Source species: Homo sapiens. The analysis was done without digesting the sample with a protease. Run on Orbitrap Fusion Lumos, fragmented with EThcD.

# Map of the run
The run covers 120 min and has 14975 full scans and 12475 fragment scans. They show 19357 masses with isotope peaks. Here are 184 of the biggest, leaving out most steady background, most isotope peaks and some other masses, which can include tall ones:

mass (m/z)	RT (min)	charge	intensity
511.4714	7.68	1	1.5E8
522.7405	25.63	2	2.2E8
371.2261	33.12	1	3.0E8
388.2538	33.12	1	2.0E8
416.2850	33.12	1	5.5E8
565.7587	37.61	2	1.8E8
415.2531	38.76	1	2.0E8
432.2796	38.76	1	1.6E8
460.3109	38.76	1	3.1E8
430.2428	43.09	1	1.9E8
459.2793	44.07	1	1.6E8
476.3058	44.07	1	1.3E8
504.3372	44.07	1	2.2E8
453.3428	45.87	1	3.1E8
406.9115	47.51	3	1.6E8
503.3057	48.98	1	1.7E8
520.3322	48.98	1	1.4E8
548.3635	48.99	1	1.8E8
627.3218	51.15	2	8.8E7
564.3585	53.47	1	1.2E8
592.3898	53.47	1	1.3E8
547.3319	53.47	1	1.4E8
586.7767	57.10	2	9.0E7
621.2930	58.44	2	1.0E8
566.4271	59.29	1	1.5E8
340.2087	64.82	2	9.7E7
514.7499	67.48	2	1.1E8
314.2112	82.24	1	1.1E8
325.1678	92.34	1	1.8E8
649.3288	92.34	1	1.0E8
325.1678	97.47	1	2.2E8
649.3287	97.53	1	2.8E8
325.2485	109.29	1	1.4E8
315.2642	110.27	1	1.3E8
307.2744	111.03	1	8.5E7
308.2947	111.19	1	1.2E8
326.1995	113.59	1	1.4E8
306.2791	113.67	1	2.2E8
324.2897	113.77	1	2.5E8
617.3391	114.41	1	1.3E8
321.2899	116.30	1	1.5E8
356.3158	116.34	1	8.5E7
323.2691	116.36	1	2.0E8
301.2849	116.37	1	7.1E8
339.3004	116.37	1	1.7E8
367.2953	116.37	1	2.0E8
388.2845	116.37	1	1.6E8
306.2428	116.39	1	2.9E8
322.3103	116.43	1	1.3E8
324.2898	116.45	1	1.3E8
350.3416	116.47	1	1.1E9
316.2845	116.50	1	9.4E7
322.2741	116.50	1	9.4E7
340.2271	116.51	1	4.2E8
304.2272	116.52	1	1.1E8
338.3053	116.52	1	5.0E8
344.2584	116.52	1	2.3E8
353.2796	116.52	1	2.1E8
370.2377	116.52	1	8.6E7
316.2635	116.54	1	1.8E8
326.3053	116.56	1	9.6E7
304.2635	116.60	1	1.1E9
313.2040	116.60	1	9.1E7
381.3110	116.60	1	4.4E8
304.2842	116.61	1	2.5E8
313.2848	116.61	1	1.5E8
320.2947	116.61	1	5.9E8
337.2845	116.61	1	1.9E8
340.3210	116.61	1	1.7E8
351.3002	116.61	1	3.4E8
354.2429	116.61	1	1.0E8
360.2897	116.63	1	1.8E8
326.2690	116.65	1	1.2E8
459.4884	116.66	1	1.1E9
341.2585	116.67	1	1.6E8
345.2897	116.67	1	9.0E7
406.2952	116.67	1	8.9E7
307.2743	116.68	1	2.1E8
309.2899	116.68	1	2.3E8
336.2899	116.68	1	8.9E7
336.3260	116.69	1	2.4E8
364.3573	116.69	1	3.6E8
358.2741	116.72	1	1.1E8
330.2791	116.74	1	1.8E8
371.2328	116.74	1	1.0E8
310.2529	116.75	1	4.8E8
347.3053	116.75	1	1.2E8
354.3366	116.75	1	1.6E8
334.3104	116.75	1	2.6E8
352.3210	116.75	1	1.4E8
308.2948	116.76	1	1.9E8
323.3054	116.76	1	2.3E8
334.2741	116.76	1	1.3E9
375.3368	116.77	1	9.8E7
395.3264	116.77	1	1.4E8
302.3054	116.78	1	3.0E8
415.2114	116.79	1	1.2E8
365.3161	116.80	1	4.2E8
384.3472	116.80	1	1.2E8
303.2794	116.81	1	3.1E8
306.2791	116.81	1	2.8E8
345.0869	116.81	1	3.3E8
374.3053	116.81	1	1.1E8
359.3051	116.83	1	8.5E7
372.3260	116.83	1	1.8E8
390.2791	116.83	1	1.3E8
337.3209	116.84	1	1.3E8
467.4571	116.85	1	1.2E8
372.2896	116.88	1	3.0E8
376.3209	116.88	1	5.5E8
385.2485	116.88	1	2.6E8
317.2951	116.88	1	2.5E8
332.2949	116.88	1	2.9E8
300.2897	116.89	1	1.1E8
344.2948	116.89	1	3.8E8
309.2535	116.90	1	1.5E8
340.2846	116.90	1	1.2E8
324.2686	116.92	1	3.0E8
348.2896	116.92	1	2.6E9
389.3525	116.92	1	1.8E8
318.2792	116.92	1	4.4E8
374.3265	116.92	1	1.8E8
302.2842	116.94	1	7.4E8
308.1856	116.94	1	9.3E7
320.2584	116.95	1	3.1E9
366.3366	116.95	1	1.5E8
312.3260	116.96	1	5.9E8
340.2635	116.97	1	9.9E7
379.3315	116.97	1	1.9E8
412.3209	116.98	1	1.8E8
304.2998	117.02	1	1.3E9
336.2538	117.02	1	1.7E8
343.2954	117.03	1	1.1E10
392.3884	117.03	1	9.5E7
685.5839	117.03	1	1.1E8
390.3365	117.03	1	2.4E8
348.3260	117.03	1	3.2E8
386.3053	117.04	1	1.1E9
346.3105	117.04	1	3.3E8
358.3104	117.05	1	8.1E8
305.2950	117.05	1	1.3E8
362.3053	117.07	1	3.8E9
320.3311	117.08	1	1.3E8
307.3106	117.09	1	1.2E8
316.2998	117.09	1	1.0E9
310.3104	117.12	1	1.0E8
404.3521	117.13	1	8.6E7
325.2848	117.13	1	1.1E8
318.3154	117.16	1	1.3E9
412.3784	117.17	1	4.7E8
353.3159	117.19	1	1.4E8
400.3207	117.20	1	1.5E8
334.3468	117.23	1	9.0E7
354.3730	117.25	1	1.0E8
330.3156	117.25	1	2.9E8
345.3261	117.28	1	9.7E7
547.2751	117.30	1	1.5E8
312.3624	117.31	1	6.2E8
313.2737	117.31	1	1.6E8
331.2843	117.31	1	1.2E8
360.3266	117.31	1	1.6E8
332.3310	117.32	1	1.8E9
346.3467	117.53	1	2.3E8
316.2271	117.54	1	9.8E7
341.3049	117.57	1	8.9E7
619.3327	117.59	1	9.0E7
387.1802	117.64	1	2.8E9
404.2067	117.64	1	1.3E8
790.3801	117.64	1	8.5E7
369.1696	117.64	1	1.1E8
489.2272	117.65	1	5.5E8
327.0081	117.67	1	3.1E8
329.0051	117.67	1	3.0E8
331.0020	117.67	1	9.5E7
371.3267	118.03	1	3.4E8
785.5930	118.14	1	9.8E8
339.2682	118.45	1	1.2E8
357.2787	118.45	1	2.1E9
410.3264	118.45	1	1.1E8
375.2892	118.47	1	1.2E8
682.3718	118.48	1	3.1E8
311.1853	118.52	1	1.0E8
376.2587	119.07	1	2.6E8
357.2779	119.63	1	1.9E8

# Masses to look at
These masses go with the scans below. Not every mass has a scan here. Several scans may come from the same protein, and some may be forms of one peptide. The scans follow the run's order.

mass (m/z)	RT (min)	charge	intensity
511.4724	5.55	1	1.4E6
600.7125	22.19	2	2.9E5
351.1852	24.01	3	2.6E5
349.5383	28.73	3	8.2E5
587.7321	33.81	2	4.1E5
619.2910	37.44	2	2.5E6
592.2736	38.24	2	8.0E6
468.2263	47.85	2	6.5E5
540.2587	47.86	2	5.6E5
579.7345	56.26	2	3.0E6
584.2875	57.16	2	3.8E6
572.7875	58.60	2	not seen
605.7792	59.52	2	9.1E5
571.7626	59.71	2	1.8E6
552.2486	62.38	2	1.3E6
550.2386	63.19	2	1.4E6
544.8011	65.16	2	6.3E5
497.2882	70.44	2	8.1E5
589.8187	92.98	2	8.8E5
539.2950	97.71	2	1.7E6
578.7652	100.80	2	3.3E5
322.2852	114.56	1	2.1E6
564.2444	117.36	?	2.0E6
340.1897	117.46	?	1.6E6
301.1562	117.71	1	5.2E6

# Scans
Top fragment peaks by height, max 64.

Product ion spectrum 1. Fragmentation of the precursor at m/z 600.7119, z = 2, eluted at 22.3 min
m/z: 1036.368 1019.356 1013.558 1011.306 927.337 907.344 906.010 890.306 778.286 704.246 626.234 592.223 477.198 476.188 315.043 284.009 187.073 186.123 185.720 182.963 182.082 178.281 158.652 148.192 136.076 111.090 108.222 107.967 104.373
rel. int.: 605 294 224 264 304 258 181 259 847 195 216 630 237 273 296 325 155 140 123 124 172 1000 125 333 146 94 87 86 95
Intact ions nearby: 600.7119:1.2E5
Peak labels: 182.082 is y1, 626.234 is y5, 927.337 is y8, 704.246 is b7, 890.306 is b9, 1019.356 is b10, 477.198 is c5, 592.223 is c6, 778.286 is c8, 907.344 is c9, 1036.368 is c10, 476.188 is c5-H, 187.073 is internal AD, 136.076 is immonium Y
Top hit: SADGEDEGEEY (confident)

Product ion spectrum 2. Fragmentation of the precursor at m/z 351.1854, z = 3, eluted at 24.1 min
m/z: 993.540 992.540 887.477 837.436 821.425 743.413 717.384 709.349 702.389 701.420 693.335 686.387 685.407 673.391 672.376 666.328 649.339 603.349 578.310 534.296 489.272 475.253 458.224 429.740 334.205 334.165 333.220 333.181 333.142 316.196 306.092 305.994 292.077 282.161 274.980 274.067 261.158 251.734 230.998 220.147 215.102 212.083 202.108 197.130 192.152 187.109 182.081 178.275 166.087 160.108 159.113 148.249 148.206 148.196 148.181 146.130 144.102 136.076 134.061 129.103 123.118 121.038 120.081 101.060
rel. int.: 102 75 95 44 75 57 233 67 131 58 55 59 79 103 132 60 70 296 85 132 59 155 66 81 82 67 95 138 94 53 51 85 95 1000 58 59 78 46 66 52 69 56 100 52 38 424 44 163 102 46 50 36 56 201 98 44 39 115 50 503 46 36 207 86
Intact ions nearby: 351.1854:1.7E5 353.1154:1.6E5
Peak labels: 166.087 is y1, 709.349 is y6, 837.436 is y7, 578.310 is z5, 693.335 is z6, 821.425 is z7, 215.102 is b2, 458.224 is b4, 475.253 is c4, 603.349 is c5, 717.384 is c6, 187.109 is a2, 120.081 is immonium F
Top hit: DVKDKNSVF (confident)

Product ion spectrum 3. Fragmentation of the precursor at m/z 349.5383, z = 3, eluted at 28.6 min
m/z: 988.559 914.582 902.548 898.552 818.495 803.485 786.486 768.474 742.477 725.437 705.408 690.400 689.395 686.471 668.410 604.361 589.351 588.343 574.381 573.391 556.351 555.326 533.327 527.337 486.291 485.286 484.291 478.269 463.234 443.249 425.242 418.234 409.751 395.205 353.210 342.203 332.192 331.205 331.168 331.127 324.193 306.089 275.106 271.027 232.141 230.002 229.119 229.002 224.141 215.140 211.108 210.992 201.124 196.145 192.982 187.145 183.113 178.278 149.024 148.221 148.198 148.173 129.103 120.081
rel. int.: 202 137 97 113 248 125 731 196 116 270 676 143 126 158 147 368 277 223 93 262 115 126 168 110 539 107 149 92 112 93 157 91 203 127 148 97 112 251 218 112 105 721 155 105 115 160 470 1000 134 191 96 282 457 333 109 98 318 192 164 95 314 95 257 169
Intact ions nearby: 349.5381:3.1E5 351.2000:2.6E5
Peak labels: 533.327 is y4, 604.361 is y5, 705.408 is y6, 353.210 is y6++, 818.495 is y7, 409.751 is y7++, 418.234 is z3, 588.343 is z5, 689.395 is z6, 229.119 is b2, 342.203 is b3, 443.249 is b4, 786.486 is c7, 914.582 is c8, 589.351 is z5+H, 690.400 is z6+H, 803.485 is z7+H, 902.548 is z8+H, 211.108 is b2-H2O, 324.193 is b3-H2O, 425.242 is b4-H2O, 201.124 is a2
Top hit: EVITAVRKM (confident)

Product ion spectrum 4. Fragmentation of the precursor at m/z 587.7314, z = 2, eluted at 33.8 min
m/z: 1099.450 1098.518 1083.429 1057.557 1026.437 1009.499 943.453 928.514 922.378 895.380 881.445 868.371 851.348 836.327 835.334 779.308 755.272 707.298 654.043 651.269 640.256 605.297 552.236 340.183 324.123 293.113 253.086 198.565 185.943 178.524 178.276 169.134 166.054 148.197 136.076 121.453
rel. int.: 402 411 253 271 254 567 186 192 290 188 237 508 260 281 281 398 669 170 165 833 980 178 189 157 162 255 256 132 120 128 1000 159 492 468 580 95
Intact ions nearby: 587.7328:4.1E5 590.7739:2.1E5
Peak labels: 166.054 is y1, 253.086 is y2, 324.123 is y3, 552.236 is y5, 779.308 is z7, 851.348 is b7, 922.378 is b8, 640.256 is c5, 755.272 is c6, 868.371 is c7, 1026.437 is c9, 651.269 is z6+H, 293.113 is internal YE, 136.076 is immonium Y
Top hit: ESYENDIASM(+15.99) (confident)

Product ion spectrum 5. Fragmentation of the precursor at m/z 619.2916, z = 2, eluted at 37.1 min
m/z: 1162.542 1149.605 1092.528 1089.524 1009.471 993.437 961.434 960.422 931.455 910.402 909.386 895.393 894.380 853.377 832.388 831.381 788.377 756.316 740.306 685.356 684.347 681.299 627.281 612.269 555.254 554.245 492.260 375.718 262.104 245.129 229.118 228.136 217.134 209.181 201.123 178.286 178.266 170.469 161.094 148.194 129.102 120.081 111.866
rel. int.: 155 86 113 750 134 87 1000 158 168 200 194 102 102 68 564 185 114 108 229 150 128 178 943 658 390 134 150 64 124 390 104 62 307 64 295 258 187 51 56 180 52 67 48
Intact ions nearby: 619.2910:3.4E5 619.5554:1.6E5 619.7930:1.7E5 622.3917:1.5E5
Peak labels: 627.281 is y5, 756.316 is y6, 853.377 is y7, 910.402 is y8, 1009.471 is y9, 554.245 is z4, 740.306 is z6, 894.380 is z8, 993.437 is z9, 1092.528 is z10, 229.118 is b2, 685.356 is c7, 832.388 is c8, 961.434 is c9, 1089.524 is c10, 612.269 is z5+H, 895.393 is z8+H, 684.347 is c7-H, 831.381 is c8-H, 960.422 is c9-H, 201.123 is a2, 120.081 is immonium F
Top hit: EVVGPEGM(+15.99)EKF (confident)

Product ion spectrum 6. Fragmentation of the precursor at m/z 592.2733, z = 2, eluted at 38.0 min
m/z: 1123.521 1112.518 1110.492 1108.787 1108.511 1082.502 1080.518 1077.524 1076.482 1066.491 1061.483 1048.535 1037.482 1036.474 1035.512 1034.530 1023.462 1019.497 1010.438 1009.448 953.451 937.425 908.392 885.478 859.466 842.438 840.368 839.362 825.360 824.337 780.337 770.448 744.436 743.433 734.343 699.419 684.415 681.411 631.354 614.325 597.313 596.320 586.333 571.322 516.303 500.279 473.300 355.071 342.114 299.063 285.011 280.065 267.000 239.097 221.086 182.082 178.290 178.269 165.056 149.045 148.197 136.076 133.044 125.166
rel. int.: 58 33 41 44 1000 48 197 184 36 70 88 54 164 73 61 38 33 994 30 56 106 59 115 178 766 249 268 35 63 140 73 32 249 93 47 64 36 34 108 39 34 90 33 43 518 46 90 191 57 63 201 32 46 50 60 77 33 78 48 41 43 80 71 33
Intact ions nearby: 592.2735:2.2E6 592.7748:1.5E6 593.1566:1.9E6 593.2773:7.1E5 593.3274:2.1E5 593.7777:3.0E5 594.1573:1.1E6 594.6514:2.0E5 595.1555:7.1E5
Peak labels: 182.082 is y1, 342.114 is y2, 840.368 is y6, 953.451 is y7, 937.425 is z7, 500.279 is b4, 614.325 is b5, 842.438 is b7, 631.354 is c5, 744.436 is c6, 859.466 is c7, 1019.497 is c8, 1037.482 is y8-NH3, 825.360 is z6+H, 596.320 is b5-H2O, 516.303 is c4-H, 743.433 is c6-H, 586.333 is a5, 133.044 is immonium C(cam), 136.076 is immonium Y
Top hit: ETIRNIDC(+57.02)Y (confident)

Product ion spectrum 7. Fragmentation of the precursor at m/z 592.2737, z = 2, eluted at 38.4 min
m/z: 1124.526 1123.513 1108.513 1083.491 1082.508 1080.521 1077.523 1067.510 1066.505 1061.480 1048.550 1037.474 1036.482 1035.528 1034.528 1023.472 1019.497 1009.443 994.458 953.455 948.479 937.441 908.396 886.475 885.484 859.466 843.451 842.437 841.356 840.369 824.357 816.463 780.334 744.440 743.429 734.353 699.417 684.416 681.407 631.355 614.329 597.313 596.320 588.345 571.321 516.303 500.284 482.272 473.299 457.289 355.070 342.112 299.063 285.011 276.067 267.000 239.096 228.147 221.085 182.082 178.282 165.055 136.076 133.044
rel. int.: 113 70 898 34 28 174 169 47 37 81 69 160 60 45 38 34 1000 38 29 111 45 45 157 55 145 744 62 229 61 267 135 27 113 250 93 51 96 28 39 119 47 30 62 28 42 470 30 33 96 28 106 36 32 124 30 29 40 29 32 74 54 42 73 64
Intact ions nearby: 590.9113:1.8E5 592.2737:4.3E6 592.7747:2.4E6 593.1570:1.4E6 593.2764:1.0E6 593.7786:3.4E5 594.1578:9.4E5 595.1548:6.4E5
The same precursor as scan 6 and at about the same time. Recurring here: that scan's c6, c7, c8, y1, y2, y6, y7 and z7.
Peak labels: 182.082 is y1, 342.112 is y2, 840.369 is y6, 953.455 is y7, 824.357 is z6, 937.441 is z7, 500.284 is b4, 614.329 is b5, 842.437 is b7, 631.355 is c5, 744.440 is c6, 859.466 is c7, 1019.497 is c8, 1036.482 is y8-H2O, 1037.474 is y8-NH3, 482.272 is b4-H2O, 596.320 is b5-H2O, 516.303 is c4-H, 743.429 is c6-H, 276.067 is internal DC(+57.02), 133.044 is immonium C(cam), 136.076 is immonium Y
Top hit: ETIRNIDC(+57.02)Y (confident)

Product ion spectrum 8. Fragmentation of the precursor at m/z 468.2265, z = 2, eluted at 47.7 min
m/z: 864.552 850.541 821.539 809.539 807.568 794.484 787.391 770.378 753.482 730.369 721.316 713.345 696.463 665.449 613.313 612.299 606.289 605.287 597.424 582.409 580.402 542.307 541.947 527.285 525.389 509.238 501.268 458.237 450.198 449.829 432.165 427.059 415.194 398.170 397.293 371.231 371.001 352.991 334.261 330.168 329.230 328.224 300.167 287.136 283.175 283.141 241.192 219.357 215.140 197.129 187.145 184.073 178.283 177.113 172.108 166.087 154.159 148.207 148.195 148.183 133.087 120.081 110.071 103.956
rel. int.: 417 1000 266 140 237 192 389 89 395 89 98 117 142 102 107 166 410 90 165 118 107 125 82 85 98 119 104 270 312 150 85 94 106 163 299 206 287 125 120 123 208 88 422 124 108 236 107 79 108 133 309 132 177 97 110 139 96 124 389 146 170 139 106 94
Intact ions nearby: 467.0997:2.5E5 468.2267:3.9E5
Peak labels: 166.087 is y1, 509.238 is y5, 606.289 is y6, 721.316 is y7, 215.140 is b2, 330.168 is b3, 612.299 is b6, 713.345 is b7, 770.378 is b8, 501.268 is c5, 730.369 is c7, 787.391 is c8, 197.129 is b2-H2O, 187.145 is a2, 283.141 is internal PGQ, 287.136 is internal GQT, 398.170 is internal DPGQ, 120.081 is immonium F
Top hit: TIDPGQTGF (confident)

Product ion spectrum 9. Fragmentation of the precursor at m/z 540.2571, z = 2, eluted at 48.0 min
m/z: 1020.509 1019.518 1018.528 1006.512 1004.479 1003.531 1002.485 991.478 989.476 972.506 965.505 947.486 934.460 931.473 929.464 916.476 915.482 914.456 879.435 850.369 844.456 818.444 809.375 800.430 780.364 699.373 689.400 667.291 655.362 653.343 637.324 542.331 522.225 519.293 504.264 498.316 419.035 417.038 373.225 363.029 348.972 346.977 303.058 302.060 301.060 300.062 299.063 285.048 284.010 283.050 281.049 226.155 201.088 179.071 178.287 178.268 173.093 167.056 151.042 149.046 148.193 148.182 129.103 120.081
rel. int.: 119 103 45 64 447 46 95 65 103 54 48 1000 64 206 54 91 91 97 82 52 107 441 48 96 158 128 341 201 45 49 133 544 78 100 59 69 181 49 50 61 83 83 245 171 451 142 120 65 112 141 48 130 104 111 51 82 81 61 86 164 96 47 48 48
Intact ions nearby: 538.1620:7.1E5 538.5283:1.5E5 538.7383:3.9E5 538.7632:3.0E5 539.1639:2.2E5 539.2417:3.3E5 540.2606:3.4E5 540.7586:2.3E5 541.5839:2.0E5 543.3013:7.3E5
Peak labels: 780.364 is y6, 879.435 is y7, 667.291 is z5, 201.088 is b2, 542.331 is c5, 689.400 is c6, 818.444 is c7, 947.486 is c8, 173.093 is a2, 373.225 is internal PKF, 120.081 is immonium F
Top hit: EAVPKFEEM (confident)

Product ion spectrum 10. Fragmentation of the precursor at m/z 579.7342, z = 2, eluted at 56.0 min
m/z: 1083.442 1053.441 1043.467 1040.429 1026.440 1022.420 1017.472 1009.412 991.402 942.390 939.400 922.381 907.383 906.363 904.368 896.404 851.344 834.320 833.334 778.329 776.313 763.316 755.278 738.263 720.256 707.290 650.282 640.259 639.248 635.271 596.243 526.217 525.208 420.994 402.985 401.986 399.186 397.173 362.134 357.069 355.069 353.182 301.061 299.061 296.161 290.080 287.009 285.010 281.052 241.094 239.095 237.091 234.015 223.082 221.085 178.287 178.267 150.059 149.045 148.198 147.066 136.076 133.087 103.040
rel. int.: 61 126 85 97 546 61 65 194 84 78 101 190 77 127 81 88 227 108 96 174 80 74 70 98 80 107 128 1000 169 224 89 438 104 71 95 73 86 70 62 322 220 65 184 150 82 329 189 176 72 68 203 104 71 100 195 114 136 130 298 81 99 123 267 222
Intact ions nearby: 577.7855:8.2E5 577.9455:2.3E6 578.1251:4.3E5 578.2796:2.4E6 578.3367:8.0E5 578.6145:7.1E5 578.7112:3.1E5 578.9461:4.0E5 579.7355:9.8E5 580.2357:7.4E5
Against scan 4, this peptide measures about 15.99 Da lighter. Shared peaks include that scan's b7, b8, c5 and c9. Moved by the same mass: that scan's y1 to 150.059, y2 to 237.091.
Peak labels: 150.059 is y1, 237.091 is y2, 650.282 is y6, 942.390 is y8, 738.263 is b6, 851.344 is b7, 922.381 is b8, 1009.412 is b9, 397.173 is c3, 526.217 is c4, 640.259 is c5, 939.400 is c8, 1026.440 is c9, 635.271 is z6+H, 362.134 is b3-H2O, 833.334 is b7-H2O, 834.320 is b7-NH3, 904.368 is b8-H2O, 991.402 is b9-H2O, 525.208 is c4-H, 639.248 is c5-H, 136.076 is immonium Y
Top hit: ESYENDIASM (confident)

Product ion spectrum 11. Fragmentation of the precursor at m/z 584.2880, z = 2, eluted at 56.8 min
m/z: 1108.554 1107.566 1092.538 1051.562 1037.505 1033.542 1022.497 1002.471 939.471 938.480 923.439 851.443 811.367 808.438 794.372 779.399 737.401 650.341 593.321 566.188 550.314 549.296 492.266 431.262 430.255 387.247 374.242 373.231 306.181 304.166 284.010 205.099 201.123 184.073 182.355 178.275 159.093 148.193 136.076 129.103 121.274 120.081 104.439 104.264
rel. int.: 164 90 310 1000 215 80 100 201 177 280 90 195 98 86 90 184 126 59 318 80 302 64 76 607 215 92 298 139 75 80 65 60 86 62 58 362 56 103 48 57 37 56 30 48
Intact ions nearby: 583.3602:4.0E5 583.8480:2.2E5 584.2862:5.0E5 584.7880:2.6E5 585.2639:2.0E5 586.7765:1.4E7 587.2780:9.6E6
Peak labels: 811.367 is y7, 939.471 is y8, 923.439 is z8, 1022.497 is z9, 374.242 is c3, 431.262 is c4, 851.443 is c7, 938.480 is c8, 1051.562 is c9, 373.231 is c3-H, 430.255 is c4-H, 593.321 is c5-H, 779.399 is c6-H, 201.123 is a2, 136.076 is immonium Y, 159.093 is immonium W
Top hit: EVKGYWASLD (confident)

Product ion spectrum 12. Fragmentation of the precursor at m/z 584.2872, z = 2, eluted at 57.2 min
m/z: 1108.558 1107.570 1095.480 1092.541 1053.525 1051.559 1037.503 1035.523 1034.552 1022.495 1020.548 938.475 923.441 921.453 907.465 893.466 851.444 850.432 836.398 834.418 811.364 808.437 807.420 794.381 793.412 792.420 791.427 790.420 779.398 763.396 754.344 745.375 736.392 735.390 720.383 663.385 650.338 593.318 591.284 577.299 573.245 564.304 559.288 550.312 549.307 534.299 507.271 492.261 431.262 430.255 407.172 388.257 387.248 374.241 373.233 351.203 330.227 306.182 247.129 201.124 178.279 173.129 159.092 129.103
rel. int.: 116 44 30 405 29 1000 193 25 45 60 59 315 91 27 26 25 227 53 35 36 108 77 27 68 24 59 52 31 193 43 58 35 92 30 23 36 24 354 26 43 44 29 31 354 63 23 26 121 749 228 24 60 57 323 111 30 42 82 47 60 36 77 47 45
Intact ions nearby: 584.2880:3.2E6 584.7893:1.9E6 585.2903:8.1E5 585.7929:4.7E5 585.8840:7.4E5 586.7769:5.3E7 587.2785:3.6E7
The same precursor as scan 11 and at about the same time. Shared peaks include that scan's c3, c4, c7, c8, c9, y7 and z8.
Peak labels: 247.129 is y2, 591.284 is y5, 754.344 is y6, 811.364 is y7, 923.441 is z8, 577.299 is b5, 834.418 is b7, 921.453 is b8, 374.241 is c3, 431.262 is c4, 851.444 is c7, 938.475 is c8, 1051.559 is c9, 559.288 is b5-H2O, 745.375 is b6-H2O, 373.233 is c3-H, 430.255 is c4-H, 593.318 is c5-H, 779.398 is c6-H, 850.432 is c7-H, 201.124 is a2, 549.307 is a5, 407.172 is internal GYW, 159.092 is immonium W
Top hit: EVKGYWASLD (confident)

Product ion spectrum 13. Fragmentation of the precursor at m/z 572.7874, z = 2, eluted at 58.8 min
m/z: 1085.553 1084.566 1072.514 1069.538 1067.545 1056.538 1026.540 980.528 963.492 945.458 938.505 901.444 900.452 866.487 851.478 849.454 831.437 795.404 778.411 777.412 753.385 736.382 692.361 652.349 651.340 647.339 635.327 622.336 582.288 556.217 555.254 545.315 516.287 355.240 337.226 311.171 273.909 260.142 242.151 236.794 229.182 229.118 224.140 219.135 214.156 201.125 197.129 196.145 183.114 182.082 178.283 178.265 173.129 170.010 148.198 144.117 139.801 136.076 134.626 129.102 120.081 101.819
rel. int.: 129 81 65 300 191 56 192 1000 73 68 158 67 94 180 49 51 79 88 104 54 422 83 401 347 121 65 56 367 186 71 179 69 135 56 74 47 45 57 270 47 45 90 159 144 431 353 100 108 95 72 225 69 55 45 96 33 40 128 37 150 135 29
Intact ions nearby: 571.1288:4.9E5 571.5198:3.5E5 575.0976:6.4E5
Peak labels: 182.082 is y1, 622.336 is z5, 900.452 is z7, 229.118 is b2, 635.327 is b5, 736.382 is b6, 849.454 is b7, 963.492 is b8, 652.349 is c5, 753.385 is c6, 866.487 is c7, 980.528 is c8, 311.171 is y5-NH3++, 831.437 is b7-H2O, 651.340 is c5-H, 201.125 is a2, 260.142 is internal MK, 120.081 is immonium F, 136.076 is immonium Y
Top hit: EVFMKTLNY (confident)

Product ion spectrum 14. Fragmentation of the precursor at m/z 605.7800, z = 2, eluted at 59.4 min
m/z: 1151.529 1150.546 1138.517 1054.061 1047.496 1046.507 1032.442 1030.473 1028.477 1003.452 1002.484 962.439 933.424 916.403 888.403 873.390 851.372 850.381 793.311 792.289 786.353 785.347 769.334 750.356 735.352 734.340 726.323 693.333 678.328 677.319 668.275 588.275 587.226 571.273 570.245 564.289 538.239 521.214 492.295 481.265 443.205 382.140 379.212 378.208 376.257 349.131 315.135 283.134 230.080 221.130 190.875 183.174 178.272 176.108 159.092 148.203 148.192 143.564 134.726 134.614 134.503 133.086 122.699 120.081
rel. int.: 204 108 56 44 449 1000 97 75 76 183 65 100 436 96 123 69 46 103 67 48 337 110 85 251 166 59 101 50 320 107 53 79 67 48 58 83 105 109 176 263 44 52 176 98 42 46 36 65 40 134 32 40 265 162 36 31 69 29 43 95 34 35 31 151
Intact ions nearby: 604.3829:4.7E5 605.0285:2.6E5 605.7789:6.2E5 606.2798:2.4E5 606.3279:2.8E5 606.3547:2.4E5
Peak labels: 693.333 is y5, 750.356 is y6, 962.439 is y8, 677.319 is z5, 734.340 is z6, 769.334 is b7, 916.403 is b8, 786.353 is c7, 933.424 is c8, 1046.507 is c9, 678.328 is z5+H, 735.352 is z6+H, 785.347 is c7-H, 221.130 is a2, 888.403 is a8, 521.214 is internal PDGNH, 120.081 is immonium F
Top hit: FTPDGNHFLY (confident)

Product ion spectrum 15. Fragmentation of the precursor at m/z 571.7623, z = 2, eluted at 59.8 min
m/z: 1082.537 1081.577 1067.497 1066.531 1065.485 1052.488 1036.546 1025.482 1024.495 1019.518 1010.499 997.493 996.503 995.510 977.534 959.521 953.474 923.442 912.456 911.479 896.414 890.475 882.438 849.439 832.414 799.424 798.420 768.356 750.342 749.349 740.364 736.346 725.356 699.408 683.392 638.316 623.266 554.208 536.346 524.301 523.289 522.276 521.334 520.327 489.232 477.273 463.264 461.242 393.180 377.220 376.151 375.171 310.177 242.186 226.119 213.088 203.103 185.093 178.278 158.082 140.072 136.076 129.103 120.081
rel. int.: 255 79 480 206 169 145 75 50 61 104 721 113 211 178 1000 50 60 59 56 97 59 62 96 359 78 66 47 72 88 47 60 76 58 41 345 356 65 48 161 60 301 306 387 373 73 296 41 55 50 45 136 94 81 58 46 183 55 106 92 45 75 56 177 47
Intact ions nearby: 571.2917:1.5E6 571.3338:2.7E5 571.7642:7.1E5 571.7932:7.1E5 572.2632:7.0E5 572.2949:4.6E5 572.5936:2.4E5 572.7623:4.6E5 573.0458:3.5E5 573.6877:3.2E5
Peak labels: 375.171 is y3, 749.349 is z6, 896.414 is z7, 768.356 is b6, 523.289 is c4, 638.316 is c5, 882.438 is c7, 1010.499 is c8, 213.088 is b2-H2O, 489.232 is b4-NH3, 750.342 is b6-H2O, 203.103 is a2, 740.364 is a6, 377.220 is internal TFK, 120.081 is immonium F
Top hit: ETFKDFPQM (confident)

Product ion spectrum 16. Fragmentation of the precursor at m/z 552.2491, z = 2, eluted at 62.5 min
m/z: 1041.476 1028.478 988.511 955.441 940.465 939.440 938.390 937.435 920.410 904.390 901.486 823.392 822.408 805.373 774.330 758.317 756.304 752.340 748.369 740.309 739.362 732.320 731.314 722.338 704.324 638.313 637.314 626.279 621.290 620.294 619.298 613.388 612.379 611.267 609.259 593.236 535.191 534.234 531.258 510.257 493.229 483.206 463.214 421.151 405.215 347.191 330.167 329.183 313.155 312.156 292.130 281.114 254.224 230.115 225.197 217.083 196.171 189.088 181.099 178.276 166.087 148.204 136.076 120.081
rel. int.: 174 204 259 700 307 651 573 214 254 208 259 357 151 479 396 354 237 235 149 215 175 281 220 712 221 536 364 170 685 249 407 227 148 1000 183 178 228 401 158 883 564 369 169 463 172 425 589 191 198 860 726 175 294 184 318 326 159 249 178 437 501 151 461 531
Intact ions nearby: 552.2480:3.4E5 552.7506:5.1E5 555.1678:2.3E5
Peak labels: 166.087 is y1, 281.114 is y2, 483.206 is y4, 611.267 is y5, 774.330 is y6, 758.317 is z6, 217.083 is b2, 330.167 is b3, 493.229 is b4, 621.290 is b5, 722.338 is b6, 823.392 is b7, 347.191 is c3, 510.257 is c4, 638.313 is c5, 739.362 is c6, 955.441 is c8, 312.156 is b3-H2O, 704.324 is b6-H2O, 805.373 is b7-H2O, 920.410 is b8-H2O, 189.088 is a2, 230.115 is internal QT, 292.130 is internal YQ, 405.215 is internal IYQ, 120.081 is immonium F, 136.076 is immonium Y
Top hit: DTIYQTTDF (confident)

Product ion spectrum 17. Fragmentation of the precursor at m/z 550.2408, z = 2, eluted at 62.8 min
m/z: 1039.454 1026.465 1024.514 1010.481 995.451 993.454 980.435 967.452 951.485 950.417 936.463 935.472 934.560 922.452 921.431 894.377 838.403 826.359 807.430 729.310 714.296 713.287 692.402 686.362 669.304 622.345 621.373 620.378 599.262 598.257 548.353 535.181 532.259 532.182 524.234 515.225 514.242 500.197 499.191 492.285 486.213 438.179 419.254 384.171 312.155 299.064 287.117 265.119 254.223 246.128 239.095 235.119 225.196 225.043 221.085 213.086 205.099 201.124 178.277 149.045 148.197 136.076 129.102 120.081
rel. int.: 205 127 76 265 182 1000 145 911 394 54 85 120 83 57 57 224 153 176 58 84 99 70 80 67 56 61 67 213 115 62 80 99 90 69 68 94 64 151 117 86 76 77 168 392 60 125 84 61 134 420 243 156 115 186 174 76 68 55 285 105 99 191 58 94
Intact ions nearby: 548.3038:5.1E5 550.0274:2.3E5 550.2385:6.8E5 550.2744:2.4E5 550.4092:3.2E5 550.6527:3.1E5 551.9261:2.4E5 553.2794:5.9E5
Peak labels: 287.117 is y2, 384.171 is y3, 729.310 is y6, 826.359 is y7, 499.191 is z4, 598.257 is z5, 713.287 is z6, 950.417 is b8, 967.452 is c8, 921.431 is y8-H2O, 500.197 is z4+H, 714.296 is z6+H, 246.128 is a2, 312.155 is internal PDV
Top hit: C(+57.02)IPDVMPHM (confident)

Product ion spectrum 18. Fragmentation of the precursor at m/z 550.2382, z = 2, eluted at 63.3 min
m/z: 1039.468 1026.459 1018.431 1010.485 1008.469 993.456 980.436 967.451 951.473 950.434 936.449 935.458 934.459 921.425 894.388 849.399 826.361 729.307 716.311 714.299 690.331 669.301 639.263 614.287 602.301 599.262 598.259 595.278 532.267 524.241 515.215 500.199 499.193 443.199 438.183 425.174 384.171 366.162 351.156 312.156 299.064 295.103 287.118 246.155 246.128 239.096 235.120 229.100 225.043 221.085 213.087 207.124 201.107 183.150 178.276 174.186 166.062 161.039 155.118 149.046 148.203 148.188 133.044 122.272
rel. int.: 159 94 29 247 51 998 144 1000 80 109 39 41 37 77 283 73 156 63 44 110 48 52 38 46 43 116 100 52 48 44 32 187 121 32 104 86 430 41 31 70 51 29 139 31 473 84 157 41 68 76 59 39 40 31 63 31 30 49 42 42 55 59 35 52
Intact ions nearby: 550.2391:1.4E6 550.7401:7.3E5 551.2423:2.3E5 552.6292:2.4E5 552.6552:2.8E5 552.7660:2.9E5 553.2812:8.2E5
The same precursor as scan 17 and at about the same time. Recurring here: scan 17's b8, c8, y2, y3, y6, y7, z4 and z5.
Peak labels: 287.118 is y2, 384.171 is y3, 515.215 is y4, 614.287 is y5, 729.307 is y6, 826.361 is y7, 499.193 is z4, 598.259 is z5, 716.311 is b6, 950.434 is b8, 602.301 is c5, 967.451 is c8, 366.162 is y3-H2O, 921.425 is y8-H2O, 500.199 is z4+H, 714.299 is z6+H, 133.044 is a1, 246.128 is a2, 312.156 is internal PDV, 443.199 is internal PDVM
Top hit: C(+57.02)IPDVMPHM (confident)

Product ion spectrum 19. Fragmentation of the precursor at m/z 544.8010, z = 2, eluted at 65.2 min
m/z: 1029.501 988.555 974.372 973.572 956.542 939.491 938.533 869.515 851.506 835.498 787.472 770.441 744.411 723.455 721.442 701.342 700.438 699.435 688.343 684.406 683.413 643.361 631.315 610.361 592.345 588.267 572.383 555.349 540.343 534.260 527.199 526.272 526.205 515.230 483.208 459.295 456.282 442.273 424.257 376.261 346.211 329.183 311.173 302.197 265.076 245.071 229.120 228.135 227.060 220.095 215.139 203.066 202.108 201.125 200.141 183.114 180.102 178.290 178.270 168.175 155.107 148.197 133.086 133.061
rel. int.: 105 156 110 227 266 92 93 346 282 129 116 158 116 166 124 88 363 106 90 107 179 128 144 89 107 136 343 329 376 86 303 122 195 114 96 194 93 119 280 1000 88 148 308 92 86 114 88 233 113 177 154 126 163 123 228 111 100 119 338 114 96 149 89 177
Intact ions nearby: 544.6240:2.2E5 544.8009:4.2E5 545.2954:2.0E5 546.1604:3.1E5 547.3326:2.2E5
Peak labels: 133.061 is y1, 220.095 is y2, 534.260 is y5, 631.315 is z6, 744.411 is z7, 228.135 is b2, 329.183 is b3, 442.273 is b4, 555.349 is b5, 683.413 is b6, 770.441 is b7, 869.515 is b8, 956.542 is b9, 346.211 is c3, 459.295 is c4, 572.383 is c5, 700.438 is c6, 787.472 is c7, 973.572 is c9, 203.066 is y2-NH3, 311.173 is b3-H2O, 424.257 is b4-H2O, 851.506 is b8-H2O, 938.533 is b9-H2O, 699.435 is c6-H, 200.141 is a2, 215.139 is internal IT, 456.282 is internal TLLQ
Top hit: NITLLQSVSN (confident)

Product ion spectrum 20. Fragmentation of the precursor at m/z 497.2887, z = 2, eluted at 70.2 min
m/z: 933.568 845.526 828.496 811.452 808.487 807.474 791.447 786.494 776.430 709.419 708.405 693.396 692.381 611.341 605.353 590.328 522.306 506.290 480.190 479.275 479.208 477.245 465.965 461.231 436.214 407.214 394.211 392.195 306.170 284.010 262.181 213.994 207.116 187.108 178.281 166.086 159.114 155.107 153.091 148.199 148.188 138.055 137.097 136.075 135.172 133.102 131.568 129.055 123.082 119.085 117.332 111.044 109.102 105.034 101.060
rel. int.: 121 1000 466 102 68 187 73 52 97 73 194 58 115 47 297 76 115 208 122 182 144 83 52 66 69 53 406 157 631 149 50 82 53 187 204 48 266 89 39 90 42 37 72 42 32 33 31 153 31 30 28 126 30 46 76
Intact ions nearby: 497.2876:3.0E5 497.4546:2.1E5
Peak labels: 166.086 is y1, 522.306 is y4, 708.405 is y6, 807.474 is y7, 306.170 is z2, 506.290 is z4, 605.353 is z5, 692.381 is z6, 791.447 is z7, 187.108 is b2, 828.496 is b8, 845.526 is c8, 392.195 is y3-NH3, 394.211 is z3+H, 693.396 is z6+H, 159.114 is a2
Top hit: SVVSVISRF (confident)

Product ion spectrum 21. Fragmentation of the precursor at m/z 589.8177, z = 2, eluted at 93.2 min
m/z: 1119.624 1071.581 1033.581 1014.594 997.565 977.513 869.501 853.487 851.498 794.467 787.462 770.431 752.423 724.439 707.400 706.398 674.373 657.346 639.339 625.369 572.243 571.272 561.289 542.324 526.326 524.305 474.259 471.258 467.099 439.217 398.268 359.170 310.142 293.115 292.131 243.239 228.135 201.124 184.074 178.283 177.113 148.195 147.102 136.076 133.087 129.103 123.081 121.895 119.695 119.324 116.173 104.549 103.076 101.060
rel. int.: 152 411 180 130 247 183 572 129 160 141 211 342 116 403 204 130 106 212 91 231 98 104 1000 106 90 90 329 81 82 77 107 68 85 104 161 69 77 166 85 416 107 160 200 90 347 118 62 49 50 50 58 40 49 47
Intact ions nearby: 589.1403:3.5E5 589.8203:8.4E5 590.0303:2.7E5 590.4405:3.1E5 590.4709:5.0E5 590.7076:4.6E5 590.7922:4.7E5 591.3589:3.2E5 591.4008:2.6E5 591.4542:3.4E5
Peak labels: 310.142 is y2, 706.398 is z6, 1033.581 is z9, 657.346 is b6, 770.431 is b7, 869.501 is b8, 997.565 is b9, 474.259 is c4, 561.289 is c5, 674.373 is c6, 787.462 is c7, 1014.594 is c9, 292.131 is y2-H2O, 293.115 is y2-NH3, 707.400 is z6+H, 439.217 is b4-H2O, 639.339 is b6-H2O, 752.423 is b7-H2O, 851.498 is b8-H2O, 201.124 is a2, 228.135 is internal VQ, 136.076 is immonium Y
Top hit: EVLDSLLVQY (confident)

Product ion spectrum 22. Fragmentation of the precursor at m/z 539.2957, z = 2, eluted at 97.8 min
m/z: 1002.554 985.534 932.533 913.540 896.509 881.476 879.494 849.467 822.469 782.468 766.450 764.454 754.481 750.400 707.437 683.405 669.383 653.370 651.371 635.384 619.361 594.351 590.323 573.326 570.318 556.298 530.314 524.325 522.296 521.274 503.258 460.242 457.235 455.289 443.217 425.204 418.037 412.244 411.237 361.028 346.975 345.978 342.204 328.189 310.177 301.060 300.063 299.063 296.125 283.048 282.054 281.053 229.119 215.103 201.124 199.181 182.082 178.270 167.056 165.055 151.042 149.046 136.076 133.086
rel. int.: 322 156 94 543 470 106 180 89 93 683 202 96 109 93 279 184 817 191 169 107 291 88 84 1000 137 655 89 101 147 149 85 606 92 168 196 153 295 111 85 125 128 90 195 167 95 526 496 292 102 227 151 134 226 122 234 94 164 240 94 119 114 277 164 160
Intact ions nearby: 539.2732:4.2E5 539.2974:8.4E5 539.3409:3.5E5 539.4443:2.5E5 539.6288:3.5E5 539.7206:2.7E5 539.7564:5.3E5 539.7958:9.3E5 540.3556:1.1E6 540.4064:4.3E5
Peak labels: 182.082 is y1, 296.125 is y2, 522.296 is y4, 635.384 is y5, 750.400 is y6, 849.467 is y7, 619.361 is z5, 932.533 is z8, 229.119 is b2, 328.189 is b3, 443.217 is b4, 556.298 is b5, 669.383 is b6, 782.468 is b7, 896.509 is b8, 460.242 is c4, 573.326 is c5, 913.540 is c8, 310.177 is b3-H2O, 425.204 is b4-H2O, 651.371 is b6-H2O, 764.454 is b7-H2O, 879.494 is b8-NH3, 201.124 is a2, 215.103 is internal VD, 342.204 is internal DIL, 455.289 is internal DILL, 136.076 is immonium Y
Top hit: EVVDILLNY (confident)

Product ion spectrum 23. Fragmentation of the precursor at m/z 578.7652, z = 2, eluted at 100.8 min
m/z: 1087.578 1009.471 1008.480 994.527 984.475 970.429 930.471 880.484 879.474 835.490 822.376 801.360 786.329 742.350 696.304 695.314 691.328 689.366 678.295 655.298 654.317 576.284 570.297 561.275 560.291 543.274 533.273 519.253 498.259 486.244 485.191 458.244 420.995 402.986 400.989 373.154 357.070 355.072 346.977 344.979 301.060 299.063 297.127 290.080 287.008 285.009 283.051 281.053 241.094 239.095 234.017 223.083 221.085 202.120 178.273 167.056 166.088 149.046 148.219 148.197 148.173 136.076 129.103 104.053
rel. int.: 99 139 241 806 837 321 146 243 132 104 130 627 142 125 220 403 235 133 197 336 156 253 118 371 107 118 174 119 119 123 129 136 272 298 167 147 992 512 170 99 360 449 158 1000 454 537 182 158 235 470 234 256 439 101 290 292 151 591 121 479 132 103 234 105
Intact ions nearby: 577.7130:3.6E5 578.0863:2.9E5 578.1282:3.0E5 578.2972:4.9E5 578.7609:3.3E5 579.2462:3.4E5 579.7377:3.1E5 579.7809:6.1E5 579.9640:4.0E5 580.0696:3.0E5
Peak labels: 166.088 is y1, 297.127 is y2, 485.191 is y4, 655.298 is y6, 786.329 is y7, 970.429 is y9, 519.253 is c5, 576.284 is c6, 689.366 is c7, 1008.480 is c10, 654.317 is b7-H2O, 104.053 is immonium M
Top hit: SVPSMGIGMMF (fairly confident)

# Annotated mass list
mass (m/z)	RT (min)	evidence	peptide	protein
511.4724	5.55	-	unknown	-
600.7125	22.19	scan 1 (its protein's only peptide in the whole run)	SADGEDEGEEY	TUBA1C (rests on one peptide)
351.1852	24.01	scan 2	DVKDKNSVF	MACF1
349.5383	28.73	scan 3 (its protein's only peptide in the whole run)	EVITAVRKM	COL6A3 (rests on one peptide)
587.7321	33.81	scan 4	ESYENDIASM(+15.99)	IGF2BP3
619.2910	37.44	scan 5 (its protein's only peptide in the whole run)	EVVGPEGM(+15.99)EKF	DCUN1D5 (rests on one peptide)
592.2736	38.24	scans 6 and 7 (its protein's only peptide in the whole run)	ETIRNIDC(+57.02)Y	MBOAT7 (rests on one peptide)
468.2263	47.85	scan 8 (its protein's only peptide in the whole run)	TIDPGQTGF	ANAPC1 (rests on one peptide)
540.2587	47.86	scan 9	EAVPKFEEM	RAMAC
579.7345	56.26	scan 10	ESYENDIASM	IGF2BP3
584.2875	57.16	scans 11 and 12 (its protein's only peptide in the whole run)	EVKGYWASLD	PCBP1 (rests on one peptide)
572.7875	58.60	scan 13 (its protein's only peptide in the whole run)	EVFMKTLNY	POLR2D (rests on one peptide)
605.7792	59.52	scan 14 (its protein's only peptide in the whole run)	FTPDGNHFLY	DCAF11 (rests on one peptide)
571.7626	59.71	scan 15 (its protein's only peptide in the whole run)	ETFKDFPQM	GSPT2 (or a close relative) (rests on one peptide)
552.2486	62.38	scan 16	DTIYQTTDF	ADAM10
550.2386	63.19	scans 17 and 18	C(+57.02)IPDVMPHM	MACF1
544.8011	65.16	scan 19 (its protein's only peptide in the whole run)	NITLLQSVSN	SNRPE (rests on one peptide)
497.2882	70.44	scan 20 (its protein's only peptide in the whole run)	SVVSVISRF	DAD1 (rests on one peptide)
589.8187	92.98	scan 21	EVLDSLLVQY	IGF2BP3
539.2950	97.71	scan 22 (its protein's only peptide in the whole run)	EVVDILLNY	GAD1 (rests on one peptide)
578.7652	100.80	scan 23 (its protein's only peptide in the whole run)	SVPSMGIGMMF	SCYL2 (rests on one peptide)
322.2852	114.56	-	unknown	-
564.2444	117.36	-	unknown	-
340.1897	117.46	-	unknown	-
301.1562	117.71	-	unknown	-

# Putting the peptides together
- Scans 2, 17 and 18: 2 peptides of Microtubule-actin cross-linking factor 1, isoforms 1/2/3/4/5 (MACF1, Q9UPN3). These scans cover residues 1206-1214 and 1926-1934 of its 7388 residues.
- Scans 4, 10 and 21: 2 peptides of Insulin-like growth factor 2 mRNA-binding protein 3 (IGF2BP3, O00425). These scans cover residues 95-104 and 349-358 of its 579 residues.